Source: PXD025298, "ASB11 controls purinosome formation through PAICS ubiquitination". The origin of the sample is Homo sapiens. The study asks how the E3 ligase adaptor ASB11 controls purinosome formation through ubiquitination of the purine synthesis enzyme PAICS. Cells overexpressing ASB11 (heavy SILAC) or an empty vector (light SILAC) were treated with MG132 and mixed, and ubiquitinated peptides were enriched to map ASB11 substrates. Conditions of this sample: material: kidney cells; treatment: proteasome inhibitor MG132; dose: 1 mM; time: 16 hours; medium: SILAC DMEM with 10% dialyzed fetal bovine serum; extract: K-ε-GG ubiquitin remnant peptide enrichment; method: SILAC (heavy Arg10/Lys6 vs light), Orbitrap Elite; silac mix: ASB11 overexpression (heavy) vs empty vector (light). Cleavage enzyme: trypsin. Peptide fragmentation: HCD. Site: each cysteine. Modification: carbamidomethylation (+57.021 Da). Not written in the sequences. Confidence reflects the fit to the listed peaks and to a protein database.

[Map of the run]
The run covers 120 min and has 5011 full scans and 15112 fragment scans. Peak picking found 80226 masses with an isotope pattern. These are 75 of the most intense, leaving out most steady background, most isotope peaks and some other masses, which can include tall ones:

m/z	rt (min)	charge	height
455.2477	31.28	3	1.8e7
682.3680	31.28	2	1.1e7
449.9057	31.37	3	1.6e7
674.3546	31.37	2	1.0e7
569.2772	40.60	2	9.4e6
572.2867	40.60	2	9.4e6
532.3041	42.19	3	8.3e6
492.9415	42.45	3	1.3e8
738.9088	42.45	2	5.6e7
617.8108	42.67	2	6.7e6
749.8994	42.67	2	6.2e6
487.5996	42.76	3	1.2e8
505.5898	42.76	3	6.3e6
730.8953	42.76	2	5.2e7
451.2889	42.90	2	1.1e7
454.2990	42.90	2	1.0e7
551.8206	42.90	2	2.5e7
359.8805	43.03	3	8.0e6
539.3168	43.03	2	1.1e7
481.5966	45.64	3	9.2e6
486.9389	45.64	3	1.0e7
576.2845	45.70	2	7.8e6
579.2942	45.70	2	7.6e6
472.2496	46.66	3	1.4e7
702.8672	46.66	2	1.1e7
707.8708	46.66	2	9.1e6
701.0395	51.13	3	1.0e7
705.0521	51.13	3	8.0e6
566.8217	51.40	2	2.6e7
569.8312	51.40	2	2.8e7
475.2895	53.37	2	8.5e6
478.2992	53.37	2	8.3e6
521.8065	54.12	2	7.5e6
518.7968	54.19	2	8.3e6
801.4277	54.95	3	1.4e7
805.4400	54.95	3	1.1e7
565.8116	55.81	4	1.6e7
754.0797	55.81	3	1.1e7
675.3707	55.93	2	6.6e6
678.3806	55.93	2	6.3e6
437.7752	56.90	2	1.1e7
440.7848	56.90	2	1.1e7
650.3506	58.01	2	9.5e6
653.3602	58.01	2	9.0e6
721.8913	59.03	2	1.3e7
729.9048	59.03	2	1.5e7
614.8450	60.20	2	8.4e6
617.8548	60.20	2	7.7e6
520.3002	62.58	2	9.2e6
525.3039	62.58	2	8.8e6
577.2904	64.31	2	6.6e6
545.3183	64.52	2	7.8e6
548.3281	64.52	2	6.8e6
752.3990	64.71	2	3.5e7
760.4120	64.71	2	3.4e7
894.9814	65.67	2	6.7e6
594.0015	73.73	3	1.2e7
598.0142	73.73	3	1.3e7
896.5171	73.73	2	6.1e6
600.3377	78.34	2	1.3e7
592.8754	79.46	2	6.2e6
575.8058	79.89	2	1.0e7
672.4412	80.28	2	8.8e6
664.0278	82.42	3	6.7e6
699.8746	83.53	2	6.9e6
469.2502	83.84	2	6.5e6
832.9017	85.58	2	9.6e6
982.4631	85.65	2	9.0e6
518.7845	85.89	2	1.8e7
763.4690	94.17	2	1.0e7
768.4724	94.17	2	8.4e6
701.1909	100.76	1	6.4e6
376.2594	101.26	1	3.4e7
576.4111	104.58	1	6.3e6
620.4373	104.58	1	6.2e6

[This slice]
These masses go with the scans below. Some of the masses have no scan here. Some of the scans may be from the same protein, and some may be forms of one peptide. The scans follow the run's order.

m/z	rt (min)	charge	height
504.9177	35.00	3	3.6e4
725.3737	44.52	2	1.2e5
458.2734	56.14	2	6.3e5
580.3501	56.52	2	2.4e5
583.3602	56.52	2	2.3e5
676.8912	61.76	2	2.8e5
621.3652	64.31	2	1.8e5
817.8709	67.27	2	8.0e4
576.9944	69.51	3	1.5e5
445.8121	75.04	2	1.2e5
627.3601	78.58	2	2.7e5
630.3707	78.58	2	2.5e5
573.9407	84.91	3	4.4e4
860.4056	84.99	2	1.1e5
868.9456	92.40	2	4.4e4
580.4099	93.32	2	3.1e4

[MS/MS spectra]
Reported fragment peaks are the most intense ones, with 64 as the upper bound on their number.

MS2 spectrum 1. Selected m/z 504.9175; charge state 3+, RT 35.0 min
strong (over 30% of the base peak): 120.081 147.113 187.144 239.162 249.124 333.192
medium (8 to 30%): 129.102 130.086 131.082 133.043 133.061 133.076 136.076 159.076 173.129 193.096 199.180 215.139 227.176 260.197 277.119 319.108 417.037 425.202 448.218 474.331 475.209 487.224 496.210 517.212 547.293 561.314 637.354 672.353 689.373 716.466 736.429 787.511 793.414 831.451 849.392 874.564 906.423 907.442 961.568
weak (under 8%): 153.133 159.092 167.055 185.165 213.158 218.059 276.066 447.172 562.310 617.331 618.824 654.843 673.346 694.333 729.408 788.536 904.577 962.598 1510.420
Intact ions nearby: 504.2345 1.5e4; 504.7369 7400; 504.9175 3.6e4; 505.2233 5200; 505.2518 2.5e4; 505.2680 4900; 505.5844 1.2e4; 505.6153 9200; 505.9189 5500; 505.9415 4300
Sequence: FEDCSSAK(gg)TILK
ID confidence: 0.99
Identified fragments:
m/z 120.081: F immonium
m/z 129.102: y1-H2O
m/z 130.086: y1-NH3
m/z 133.043: C(cam) immonium
m/z 147.113: y1
m/z 187.144: y3(2+)
m/z 249.124: a2
m/z 260.197: y2
m/z 277.119: b2
m/z 474.331: y4
m/z 561.314: y9(2+)
m/z 618.824: y10(2+)
m/z 716.466: y5
m/z 787.511: y6
m/z 961.568: y8

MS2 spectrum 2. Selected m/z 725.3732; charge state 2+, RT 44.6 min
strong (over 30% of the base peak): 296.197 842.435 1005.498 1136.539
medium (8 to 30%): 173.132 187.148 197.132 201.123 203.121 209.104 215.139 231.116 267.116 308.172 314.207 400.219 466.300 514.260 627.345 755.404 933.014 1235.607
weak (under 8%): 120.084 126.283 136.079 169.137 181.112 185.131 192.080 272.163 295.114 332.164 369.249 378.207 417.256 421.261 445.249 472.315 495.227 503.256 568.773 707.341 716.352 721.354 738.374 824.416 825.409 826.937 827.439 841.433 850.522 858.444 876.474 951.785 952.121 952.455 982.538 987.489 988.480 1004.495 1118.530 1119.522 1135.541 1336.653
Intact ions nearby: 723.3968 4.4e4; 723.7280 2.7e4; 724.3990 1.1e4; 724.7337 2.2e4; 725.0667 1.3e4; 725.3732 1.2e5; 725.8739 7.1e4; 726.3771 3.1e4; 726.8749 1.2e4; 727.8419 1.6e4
Sequence: LTVMYSQINGASR(+10)
ID confidence: 0.99
Identified fragments:
m/z 173.132: int(TV-CO)
m/z 201.123: int(TV)
m/z 203.121: int(VM-CO)
m/z 215.139: b2
m/z 231.116: int(VM)
m/z 267.116: int(MY-CO)
m/z 272.163: y2
m/z 295.114: int(MY)
m/z 296.197: b3-H2O
m/z 314.207: b3
m/z 332.164: int(TVM)
m/z 378.207: y7(2+)
m/z 400.219: y4
m/z 417.256: a4
m/z 445.249: b4
m/z 495.227: int(TVMY)
m/z 503.256: y9(2+)
m/z 514.260: y5
m/z 568.773: y10(2+)
m/z 627.345: y6
m/z 738.374: y7-NH3
m/z 755.404: y7
m/z 824.416: y8-H2O
m/z 825.409: y8-NH3
m/z 842.435: y8
m/z 987.489: y9-H2O
m/z 988.480: y9-NH3
m/z 1005.498: y9
m/z 1118.530: y10-H2O
m/z 1119.522: y10-NH3
m/z 1136.539: y10
m/z 1235.607: y11
m/z 1336.653: y12

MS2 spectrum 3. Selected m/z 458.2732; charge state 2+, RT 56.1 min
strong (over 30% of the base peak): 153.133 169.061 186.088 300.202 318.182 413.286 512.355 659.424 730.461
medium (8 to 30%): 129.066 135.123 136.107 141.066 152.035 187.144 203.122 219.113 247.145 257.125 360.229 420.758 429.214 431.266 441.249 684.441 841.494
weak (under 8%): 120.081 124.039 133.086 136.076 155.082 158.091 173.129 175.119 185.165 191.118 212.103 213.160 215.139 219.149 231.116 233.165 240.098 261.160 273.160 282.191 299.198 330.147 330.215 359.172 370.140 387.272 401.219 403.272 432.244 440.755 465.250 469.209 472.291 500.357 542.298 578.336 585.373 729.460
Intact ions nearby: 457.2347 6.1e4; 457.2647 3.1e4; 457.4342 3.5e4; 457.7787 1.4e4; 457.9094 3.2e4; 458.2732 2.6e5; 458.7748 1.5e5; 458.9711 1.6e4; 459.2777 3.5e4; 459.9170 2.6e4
Sequence: GQAFVIFK(+6)
ID confidence: 0.99
Identified fragments:
m/z 120.081: F immonium
m/z 135.123: y1-H2O
m/z 136.107: y1-NH3
m/z 153.133: y1
m/z 158.091: a2
m/z 169.061: b2-NH3
m/z 185.165: int(VI-CO)
m/z 186.088: b2
m/z 191.118: int(AF-CO)
m/z 213.160: int(VI)
m/z 219.113: int(AF)
m/z 219.149: int(FV-CO)
m/z 233.165: int(IF-CO)
m/z 240.098: b3-NH3
m/z 247.145: int(FV)
m/z 257.125: b3
m/z 261.160: int(IF)
m/z 282.191: y2-H2O
m/z 300.202: y2
m/z 318.182: int(AFV)
m/z 330.215: y5(2+)
m/z 360.229: int(FVI)
m/z 413.286: y3
m/z 431.266: int(AFVI)
m/z 512.355: y4
m/z 659.424: y5
m/z 730.461: y6
m/z 841.494: y7-NH3

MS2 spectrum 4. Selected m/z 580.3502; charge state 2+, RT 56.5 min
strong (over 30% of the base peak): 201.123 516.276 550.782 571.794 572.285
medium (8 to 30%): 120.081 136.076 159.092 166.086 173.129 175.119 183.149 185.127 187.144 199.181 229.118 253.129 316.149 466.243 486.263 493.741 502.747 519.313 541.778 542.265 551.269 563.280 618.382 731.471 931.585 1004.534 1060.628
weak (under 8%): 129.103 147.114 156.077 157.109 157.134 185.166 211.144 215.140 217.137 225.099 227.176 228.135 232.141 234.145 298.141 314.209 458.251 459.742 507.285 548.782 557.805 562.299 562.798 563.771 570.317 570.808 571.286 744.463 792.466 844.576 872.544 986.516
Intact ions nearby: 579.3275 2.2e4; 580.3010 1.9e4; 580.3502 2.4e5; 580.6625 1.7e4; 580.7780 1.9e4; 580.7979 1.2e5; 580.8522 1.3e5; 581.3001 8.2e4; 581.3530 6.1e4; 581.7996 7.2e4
Sequence: VESLLVTAISK
ID confidence: 0.99
Identified fragments:
m/z 129.103: y1-H2O
m/z 147.114: y1
m/z 201.123: a2
m/z 229.118: b2
m/z 234.145: y2
m/z 298.141: b3-H2O
m/z 314.209: int(SLL)
m/z 316.149: b3
m/z 519.313: y5
m/z 618.382: y6
m/z 731.471: y7
m/z 931.585: y9
m/z 1060.628: y10

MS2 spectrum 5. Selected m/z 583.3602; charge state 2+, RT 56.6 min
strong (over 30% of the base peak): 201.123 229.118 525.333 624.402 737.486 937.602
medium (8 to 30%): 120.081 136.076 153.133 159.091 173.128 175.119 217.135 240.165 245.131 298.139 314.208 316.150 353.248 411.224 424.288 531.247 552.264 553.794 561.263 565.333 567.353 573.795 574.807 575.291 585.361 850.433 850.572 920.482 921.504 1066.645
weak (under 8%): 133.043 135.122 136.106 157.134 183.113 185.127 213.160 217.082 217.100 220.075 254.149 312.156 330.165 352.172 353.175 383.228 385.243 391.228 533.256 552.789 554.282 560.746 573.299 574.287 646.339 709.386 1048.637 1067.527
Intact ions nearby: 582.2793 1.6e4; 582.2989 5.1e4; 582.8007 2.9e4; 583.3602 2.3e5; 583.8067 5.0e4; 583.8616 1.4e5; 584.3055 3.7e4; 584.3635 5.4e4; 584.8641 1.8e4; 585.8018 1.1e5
Relative to scan 4, this peptide measures about 6.02 Da heavier. Recurring here: scan 4's b2 and b3. Moved by the same mass: that scan's y1 to 153.133, y2 to 240.165, y5 to 525.333, y6 to 624.402, y7 to 737.486.
Sequence: VESLLVTAISK(+6)
ID confidence: 0.99
Identified fragments:
m/z 135.122: y1-H2O
m/z 136.106: y1-NH3
m/z 153.133: y1
m/z 157.134: int(AI-CO)
m/z 185.127: int(AI)
m/z 201.123: a2
m/z 213.160: int(LV)
m/z 217.082: int(ES)
m/z 229.118: b2
m/z 240.165: y2
m/z 298.139: b3-H2O
m/z 312.156: int(ESL-H2O)
m/z 314.208: int(SLL)
m/z 316.150: b3
m/z 330.165: int(ESL)
m/z 353.248: y3
m/z 385.243: int(LVTA)
m/z 411.224: b4-H2O
m/z 424.288: y4
m/z 525.333: y5
m/z 624.402: y6
m/z 737.486: y7
m/z 850.572: y8
m/z 937.602: y9
m/z 1048.637: y10-H2O
m/z 1066.645: y10

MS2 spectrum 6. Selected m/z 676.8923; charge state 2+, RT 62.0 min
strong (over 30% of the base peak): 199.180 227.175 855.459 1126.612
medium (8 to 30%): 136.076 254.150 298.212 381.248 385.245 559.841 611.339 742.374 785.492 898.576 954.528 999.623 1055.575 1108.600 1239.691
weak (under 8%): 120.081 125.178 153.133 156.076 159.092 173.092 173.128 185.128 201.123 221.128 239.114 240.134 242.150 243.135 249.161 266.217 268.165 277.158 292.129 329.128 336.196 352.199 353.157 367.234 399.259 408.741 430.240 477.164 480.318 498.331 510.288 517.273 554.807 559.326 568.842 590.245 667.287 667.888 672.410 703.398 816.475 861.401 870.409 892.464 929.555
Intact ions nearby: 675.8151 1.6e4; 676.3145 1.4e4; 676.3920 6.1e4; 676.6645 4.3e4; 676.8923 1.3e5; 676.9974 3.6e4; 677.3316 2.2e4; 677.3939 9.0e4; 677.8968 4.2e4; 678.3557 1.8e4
Sequence: IIATVLMTEDIK(+6)
ID confidence: 0.99
Identified fragments:
m/z 153.133: y1
m/z 173.092: int(AT)
m/z 173.128: int(TV-CO)
m/z 185.128: int(IA)
m/z 199.180: a2
m/z 201.123: int(TV)
m/z 227.175: b2
m/z 266.217: y2
m/z 298.212: b3
m/z 381.248: y3
m/z 385.245: int(IATV)
m/z 399.259: b4
m/z 477.164: int(MTED)
m/z 480.318: b5-H2O
m/z 498.331: b5
m/z 510.288: y4
m/z 554.807: y10-H2O(2+)
m/z 611.339: y5
m/z 667.888: precursor-H2O(2+)
m/z 742.374: y6
m/z 855.459: y7
m/z 954.528: y8
m/z 1055.575: y9
m/z 1108.600: y10-H2O
m/z 1126.612: y10
m/z 1239.691: y11

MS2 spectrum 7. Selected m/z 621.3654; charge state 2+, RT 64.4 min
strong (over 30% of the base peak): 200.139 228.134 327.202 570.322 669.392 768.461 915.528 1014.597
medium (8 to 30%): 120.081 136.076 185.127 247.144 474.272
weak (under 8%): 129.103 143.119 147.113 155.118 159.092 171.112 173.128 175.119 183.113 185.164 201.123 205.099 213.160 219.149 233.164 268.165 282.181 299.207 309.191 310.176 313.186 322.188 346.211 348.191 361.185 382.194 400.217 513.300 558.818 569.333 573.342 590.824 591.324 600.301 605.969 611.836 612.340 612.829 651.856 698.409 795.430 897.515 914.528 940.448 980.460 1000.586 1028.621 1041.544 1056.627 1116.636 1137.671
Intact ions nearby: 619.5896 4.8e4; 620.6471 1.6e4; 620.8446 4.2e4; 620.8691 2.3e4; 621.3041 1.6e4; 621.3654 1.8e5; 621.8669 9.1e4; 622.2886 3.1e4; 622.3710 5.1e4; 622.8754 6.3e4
Sequence: NLVFVVGLSQR(+10)
ID confidence: 0.99
Identified fragments:
m/z 120.081: F immonium
m/z 143.119: int(GL-CO)
m/z 171.112: int(GL)
m/z 173.128: int(LS-CO)
m/z 183.113: int(LS-H2O)
m/z 185.127: y1
m/z 185.164: int(LV-CO)
m/z 200.139: a2
m/z 201.123: int(LS)
m/z 213.160: int(LV)
m/z 219.149: int(VF-CO)
m/z 228.134: b2
m/z 247.144: int(VF)
m/z 299.207: a3
m/z 309.191: b3-H2O
m/z 310.176: b3-NH3
m/z 313.186: y2
m/z 327.202: b3
m/z 346.211: int(VFV)
m/z 400.217: y3
m/z 474.272: b4
m/z 513.300: y4
m/z 570.322: y5
m/z 573.342: b5
m/z 669.392: y6
m/z 768.461: y7
m/z 897.515: y8-H2O
m/z 915.528: y8
m/z 1014.597: y9

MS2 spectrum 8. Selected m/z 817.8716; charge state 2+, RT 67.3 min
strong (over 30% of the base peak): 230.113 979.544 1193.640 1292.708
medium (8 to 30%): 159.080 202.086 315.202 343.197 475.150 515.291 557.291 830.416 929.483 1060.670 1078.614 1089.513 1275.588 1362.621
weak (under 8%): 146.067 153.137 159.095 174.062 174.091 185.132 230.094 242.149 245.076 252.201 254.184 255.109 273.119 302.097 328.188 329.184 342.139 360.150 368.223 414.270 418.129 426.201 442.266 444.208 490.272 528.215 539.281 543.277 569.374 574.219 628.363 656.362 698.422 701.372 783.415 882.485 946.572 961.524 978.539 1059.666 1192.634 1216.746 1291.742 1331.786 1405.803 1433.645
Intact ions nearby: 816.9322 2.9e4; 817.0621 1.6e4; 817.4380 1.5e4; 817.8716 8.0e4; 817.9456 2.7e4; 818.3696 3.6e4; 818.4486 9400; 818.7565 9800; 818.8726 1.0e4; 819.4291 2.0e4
Sequence: NSASWCVEWFNTK(+6)
ID confidence: 0.99
Identified fragments:
m/z 153.137: y1
m/z 174.091: a2
m/z 202.086: b2
m/z 254.184: y2
m/z 255.109: b3-H2O
m/z 273.119: b3
m/z 342.139: b4-H2O
m/z 360.150: b4
m/z 368.223: y3
m/z 515.291: y4
m/z 528.215: b5-H2O
m/z 701.372: y5
m/z 830.416: y6
m/z 929.483: y7
m/z 1089.513: y8
m/z 1275.588: y9
m/z 1362.621: y10
m/z 1433.645: y11

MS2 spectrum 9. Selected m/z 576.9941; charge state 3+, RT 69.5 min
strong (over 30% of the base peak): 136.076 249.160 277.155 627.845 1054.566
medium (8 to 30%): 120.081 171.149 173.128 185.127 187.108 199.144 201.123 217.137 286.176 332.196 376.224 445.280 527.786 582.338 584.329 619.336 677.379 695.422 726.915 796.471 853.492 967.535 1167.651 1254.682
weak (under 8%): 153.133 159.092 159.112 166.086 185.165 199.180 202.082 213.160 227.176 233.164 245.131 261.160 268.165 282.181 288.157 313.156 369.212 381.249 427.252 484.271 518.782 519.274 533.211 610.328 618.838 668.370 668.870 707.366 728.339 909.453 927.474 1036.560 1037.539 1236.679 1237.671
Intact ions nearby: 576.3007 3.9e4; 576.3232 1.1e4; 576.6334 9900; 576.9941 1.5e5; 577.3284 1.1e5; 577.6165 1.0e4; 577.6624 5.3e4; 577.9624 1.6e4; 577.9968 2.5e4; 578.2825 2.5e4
Sequence: YLVVSLSNGTIHIFR(+10)
ID confidence: 0.99
Identified fragments:
m/z 120.081: F immonium
m/z 136.076: Y immonium
m/z 159.112: int(VS-CO)
m/z 171.149: int(VV-CO)
m/z 173.128: int(SL-CO)
m/z 185.127: y1
m/z 185.165: int(LV-CO)
m/z 187.108: int(VS)
m/z 199.144: int(VV)
m/z 201.123: int(SL)
m/z 202.082: int(SN)
m/z 213.160: int(LV)
m/z 233.164: int(IF-CO)
m/z 249.160: a2
m/z 261.160: int(IF)
m/z 268.165: int(VVS-H2O)
m/z 277.155: b2
m/z 286.176: int(VVS)
m/z 288.157: int(SLS)
m/z 332.196: y2
m/z 376.224: b3
m/z 427.252: y7(2+)
m/z 445.280: y3
m/z 484.271: y8(2+)
m/z 518.782: y9-H2O(2+)
m/z 519.274: y9-NH3(2+)
m/z 527.786: y9(2+)
m/z 582.338: y4
m/z 584.329: y10(2+)
m/z 618.838: y11-H2O(2+)
m/z 619.336: y11-NH3(2+)
m/z 627.845: y11(2+)
m/z 668.370: y12-H2O(2+)
m/z 668.870: y12-NH3(2+)
m/z 677.379: y12(2+)
m/z 695.422: y5
m/z 726.915: y13(2+)
m/z 796.471: y6
m/z 853.492: y7
m/z 967.535: y8
m/z 1036.560: y9-H2O
m/z 1037.539: y9-NH3
m/z 1054.566: y9
m/z 1167.651: y10
m/z 1236.679: y11-H2O
m/z 1237.671: y11-H2O 13C
m/z 1254.682: y11

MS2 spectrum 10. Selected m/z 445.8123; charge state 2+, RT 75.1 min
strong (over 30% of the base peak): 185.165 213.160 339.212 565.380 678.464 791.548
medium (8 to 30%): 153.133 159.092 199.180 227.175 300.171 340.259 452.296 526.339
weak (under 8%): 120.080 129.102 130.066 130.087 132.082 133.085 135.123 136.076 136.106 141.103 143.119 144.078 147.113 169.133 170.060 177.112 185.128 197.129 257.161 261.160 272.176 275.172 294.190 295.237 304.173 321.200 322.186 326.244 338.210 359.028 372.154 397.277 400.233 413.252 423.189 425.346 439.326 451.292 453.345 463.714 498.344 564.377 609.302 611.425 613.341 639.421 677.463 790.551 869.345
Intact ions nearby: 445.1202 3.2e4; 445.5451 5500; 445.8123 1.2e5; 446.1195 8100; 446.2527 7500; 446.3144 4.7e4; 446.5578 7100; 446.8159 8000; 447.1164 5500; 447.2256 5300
Sequence: VLLLLWK(+6)
ID confidence: 0.99
Identified fragments:
m/z 135.123: y1-H2O
m/z 136.106: y1-NH3
m/z 153.133: y1
m/z 159.092: W immonium
m/z 185.165: a2
m/z 199.180: int(LL-CO)
m/z 213.160: b2
m/z 227.175: int(LL)
m/z 272.176: int(LW-CO)
m/z 300.171: int(LW)
m/z 321.200: y2-H2O
m/z 322.186: y2-NH3
m/z 326.244: b3
m/z 339.212: y2
m/z 340.259: int(LLL)
m/z 413.252: int(LLW)
m/z 439.326: b4
m/z 452.296: y3
m/z 453.345: int(LLLL)
m/z 526.339: int(LLLW)
m/z 565.380: y4
m/z 678.464: y5
m/z 791.548: y6

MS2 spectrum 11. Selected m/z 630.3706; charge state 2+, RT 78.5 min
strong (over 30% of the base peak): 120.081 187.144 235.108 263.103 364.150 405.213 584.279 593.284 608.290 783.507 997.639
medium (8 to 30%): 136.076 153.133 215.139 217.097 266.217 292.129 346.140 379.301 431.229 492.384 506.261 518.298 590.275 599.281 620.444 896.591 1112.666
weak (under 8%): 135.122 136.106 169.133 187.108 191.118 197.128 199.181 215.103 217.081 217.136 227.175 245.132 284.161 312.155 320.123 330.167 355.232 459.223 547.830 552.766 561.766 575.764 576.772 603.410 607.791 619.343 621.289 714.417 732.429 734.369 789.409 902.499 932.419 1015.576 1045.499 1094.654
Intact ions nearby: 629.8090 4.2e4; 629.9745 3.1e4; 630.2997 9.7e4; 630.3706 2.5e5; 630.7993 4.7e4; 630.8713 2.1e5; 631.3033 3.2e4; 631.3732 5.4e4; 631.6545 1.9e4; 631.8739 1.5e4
Sequence: FDTIYQILLK(+6)
ID confidence: 0.99
Identified fragments:
m/z 120.081: F immonium
m/z 135.122: y1-H2O
m/z 136.076: Y immonium
m/z 136.106: y1-NH3
m/z 153.133: y1
m/z 187.144: int(TI-CO)
m/z 197.128: int(TI-H2O)
m/z 199.181: int(IL-CO)
m/z 215.139: int(TI)
m/z 217.081: int(DT)
m/z 227.175: int(IL)
m/z 235.108: a2
m/z 263.103: b2
m/z 266.217: y2
m/z 292.129: int(YQ)
m/z 312.155: int(DTI-H2O)
m/z 330.167: int(DTI)
m/z 346.140: b3-H2O
m/z 355.232: int(QIL)
m/z 364.150: b3
m/z 379.301: y3
m/z 405.213: int(IYQ)
m/z 459.223: b4-H2O
m/z 492.384: y4
m/z 506.261: int(TIYQ)
m/z 518.298: int(IYQI)
m/z 547.830: y9-H2O(2+)
m/z 620.444: y5
m/z 783.507: y6
m/z 896.591: y7
m/z 997.639: y8
m/z 1094.654: y9-H2O
m/z 1112.666: y9

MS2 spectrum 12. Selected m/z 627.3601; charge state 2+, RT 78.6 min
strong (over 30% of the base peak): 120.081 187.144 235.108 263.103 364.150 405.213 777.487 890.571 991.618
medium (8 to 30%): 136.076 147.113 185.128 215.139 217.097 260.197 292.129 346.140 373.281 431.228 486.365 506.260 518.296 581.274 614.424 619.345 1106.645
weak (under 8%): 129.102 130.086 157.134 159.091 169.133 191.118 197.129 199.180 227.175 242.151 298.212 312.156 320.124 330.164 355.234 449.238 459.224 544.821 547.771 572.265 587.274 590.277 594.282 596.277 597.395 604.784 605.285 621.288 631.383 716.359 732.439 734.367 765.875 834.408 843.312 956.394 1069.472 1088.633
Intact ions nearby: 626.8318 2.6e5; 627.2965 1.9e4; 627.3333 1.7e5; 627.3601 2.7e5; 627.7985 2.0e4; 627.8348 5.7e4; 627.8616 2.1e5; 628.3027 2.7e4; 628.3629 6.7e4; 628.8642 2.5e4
Relative to scan 11, this peptide measures about 6.02 Da lighter. The peaks in common include that scan's b2 and b3. Moved by the same mass: scan 11's y1 to 147.113, y2 to 260.197, y3 to 373.281, y4 to 486.365, y5 to 614.424.
Sequence: FDTIYQILLK
ID confidence: 0.99
Identified fragments:
m/z 120.081: F immonium
m/z 129.102: y1-H2O
m/z 130.086: y1-NH3
m/z 136.076: Y immonium
m/z 147.113: y1
m/z 187.144: int(TI-CO)
m/z 197.129: int(TI-H2O)
m/z 199.180: int(IL-CO)
m/z 215.139: int(TI)
m/z 227.175: int(IL)
m/z 235.108: a2
m/z 242.151: int(QI)
m/z 260.197: y2
m/z 263.103: b2
m/z 292.129: int(YQ)
m/z 312.156: int(DTI-H2O)
m/z 330.164: int(DTI)
m/z 346.140: b3-H2O
m/z 355.234: int(QIL)
m/z 364.150: b3
m/z 373.281: y3
m/z 405.213: int(IYQ)
m/z 459.224: b4-H2O
m/z 486.365: y4
m/z 506.260: int(TIYQ)
m/z 518.296: int(IYQI)
m/z 544.821: y9-H2O(2+)
m/z 597.395: y5-NH3
m/z 614.424: y5
m/z 777.487: y6
m/z 890.571: y7
m/z 991.618: y8
m/z 1088.633: y9-H2O
m/z 1106.645: y9

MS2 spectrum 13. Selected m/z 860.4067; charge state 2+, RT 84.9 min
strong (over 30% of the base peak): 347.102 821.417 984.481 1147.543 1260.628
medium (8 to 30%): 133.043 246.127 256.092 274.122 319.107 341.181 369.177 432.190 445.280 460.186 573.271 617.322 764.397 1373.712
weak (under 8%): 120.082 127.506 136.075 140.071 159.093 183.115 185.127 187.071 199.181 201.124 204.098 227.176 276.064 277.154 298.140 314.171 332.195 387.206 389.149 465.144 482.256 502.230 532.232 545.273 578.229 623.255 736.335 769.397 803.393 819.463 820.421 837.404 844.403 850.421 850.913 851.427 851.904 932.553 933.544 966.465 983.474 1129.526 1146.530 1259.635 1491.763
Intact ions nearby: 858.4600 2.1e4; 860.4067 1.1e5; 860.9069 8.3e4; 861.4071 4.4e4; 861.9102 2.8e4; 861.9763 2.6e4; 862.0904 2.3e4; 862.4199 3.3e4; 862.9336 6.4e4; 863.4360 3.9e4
Sequence: ADCILYYGFGDIFR(+10)
ID confidence: 0.99
Identified fragments:
m/z 120.082: F immonium
m/z 133.043: C(cam) immonium
m/z 136.075: Y immonium
m/z 185.127: y1
m/z 187.071: b2
m/z 199.181: int(IL-CO)
m/z 227.176: int(IL)
m/z 246.127: int(CI-CO)
m/z 274.122: int(CI)
m/z 276.064: int(DC)
m/z 277.154: int(LY)
m/z 319.107: a3
m/z 332.195: y2
m/z 347.102: b3
m/z 387.206: int(CIL)
m/z 389.149: int(DCI)
m/z 432.190: a4
m/z 445.280: y3
m/z 460.186: b4
m/z 502.230: int(DCIL)
m/z 545.273: a5
m/z 573.271: b5
m/z 617.322: y5
m/z 736.335: b6
m/z 764.397: y6
m/z 821.417: y7
m/z 966.465: y8-H2O
m/z 984.481: y8
m/z 1129.526: y9-H2O
m/z 1147.543: y9
m/z 1260.628: y10
m/z 1373.712: y11

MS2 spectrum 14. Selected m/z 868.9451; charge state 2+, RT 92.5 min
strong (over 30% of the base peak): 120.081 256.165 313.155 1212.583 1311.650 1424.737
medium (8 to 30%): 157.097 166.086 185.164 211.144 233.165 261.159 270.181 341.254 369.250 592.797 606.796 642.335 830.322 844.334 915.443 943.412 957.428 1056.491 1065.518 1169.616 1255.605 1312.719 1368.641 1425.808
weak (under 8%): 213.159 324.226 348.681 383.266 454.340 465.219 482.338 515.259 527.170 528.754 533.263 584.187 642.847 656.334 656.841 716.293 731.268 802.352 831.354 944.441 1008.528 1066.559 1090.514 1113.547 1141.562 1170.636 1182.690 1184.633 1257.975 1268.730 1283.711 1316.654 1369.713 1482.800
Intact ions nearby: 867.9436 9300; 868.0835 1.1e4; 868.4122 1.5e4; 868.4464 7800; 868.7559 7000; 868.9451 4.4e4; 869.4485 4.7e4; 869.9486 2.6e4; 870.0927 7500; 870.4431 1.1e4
Sequence: VGVLLNCDHGFVIFF
ID confidence: 0.99
Identified fragments:
m/z 120.081: F immonium
m/z 157.097: b2
m/z 166.086: y1
m/z 185.164: int(VL-CO)
m/z 213.159: int(VL)
m/z 233.165: int(IF-CO)
m/z 256.165: b3
m/z 261.159: int(IF)
m/z 270.181: int(GVL)
m/z 313.155: y2
m/z 341.254: a4
m/z 369.250: b4
m/z 383.266: int(GVLL)
m/z 454.340: a5
m/z 482.338: b5
m/z 527.170: int(NCDH)
m/z 533.263: b10(2+)
m/z 606.796: b11(2+)
m/z 656.334: b12(2+)
m/z 656.841: b12(2+) 13C
m/z 1065.518: b10
m/z 1212.583: b11
m/z 1311.650: b12
m/z 1368.641: y11
m/z 1424.737: b13

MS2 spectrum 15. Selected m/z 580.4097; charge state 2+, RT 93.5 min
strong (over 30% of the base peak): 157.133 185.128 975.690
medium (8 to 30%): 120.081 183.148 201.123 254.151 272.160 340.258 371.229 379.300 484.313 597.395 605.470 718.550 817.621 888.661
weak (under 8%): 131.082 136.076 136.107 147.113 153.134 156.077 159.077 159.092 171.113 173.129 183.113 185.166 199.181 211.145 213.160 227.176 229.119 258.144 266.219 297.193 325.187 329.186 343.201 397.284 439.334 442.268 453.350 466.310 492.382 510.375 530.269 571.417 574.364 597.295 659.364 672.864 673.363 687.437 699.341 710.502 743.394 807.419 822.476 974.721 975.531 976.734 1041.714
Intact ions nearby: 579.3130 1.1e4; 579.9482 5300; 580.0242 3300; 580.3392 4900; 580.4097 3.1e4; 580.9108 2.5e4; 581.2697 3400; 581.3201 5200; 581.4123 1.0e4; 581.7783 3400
Sequence: AISAVLLLLLK(+6)
ID confidence: 0.99
Identified fragments:
m/z 131.082: int(SA-CO)
m/z 136.107: y1-NH3
m/z 153.134: y1
m/z 157.133: a2
m/z 159.077: int(SA)
m/z 171.113: int(AV)
m/z 173.129: int(IS-CO)
m/z 183.113: int(IS-H2O)
m/z 185.128: b2
m/z 185.166: int(VL-CO)
m/z 199.181: int(LL-CO)
m/z 201.123: int(IS)
m/z 213.160: int(VL)
m/z 227.176: int(LL)
m/z 254.151: b3-H2O
m/z 258.144: int(SAV)
m/z 266.219: y2
m/z 272.160: b3
m/z 325.187: b4-H2O
m/z 340.258: int(LLL)
m/z 343.201: b4
m/z 371.229: int(ISAV)
m/z 379.300: y3
m/z 397.284: int(AVLL)
m/z 439.334: int(VLLL)
m/z 442.268: b5
m/z 453.350: int(LLLL)
m/z 492.382: y4
m/z 571.417: precursor-H2O(2+)
m/z 605.470: y5
m/z 718.550: y6
m/z 817.621: y7
m/z 888.661: y8
m/z 975.690: y9

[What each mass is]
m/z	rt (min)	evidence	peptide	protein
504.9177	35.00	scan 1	FEDCSSAK(gg)TILK	DHX15
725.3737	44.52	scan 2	LTVMYSQINGASR(+10)	TRIM25
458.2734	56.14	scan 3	GQAFVIFK(+6)	SNRPB2 (or a close relative)
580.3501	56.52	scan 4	VESLLVTAISK	DHX15
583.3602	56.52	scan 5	VESLLVTAISK(+6)	DHX15
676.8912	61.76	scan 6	IIATVLMTEDIK(+6)	EIF4G1
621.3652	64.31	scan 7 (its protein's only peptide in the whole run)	NLVFVVGLSQR(+10)	CNOT4 (rests on one peptide)
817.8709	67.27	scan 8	NSASWCVEWFNTK(+6)	TRIM25
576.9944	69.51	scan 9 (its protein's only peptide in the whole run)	YLVVSLSNGTIHIFR(+10)	TRIM56 (rests on one peptide)
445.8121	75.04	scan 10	VLLLLWK(+6)	STRIP1 (or a close relative)
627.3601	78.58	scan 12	FDTIYQILLK	TRIM25
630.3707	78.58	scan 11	FDTIYQILLK(+6)	TRIM25
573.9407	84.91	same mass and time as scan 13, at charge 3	ADCILYYGFGDIFR(+10)	RECQL
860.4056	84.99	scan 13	ADCILYYGFGDIFR(+10)	RECQL
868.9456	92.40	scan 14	VGVLLNCDHGFVIFF	TRIM25
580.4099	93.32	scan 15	AISAVLLLLLK(+6)	STRIP1

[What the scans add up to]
- Scans 1, 4 and 5: 2 peptides of ATP-dependent RNA helicase DHX15 (DHX15, O43143). These scans cover residues 223-234 and 453-463 of its 795 residues.
- Scans 2, 8, 11, 12 and 14: 4 peptides of E3 ubiquitin/ISG15 ligase TRIM25 (TRIM25, Q14258). These scans cover residues 206-218, 274-283, 545-557 and 577-591 of its 630 residues.
- Scans 10 and 15: 2 peptides of Striatin-interacting protein 1 (STRIP1, Q5VSL9). These scans cover residues 286-292 and 577-587 of its 837 residues. 1 of the peptides could also come from a close relative.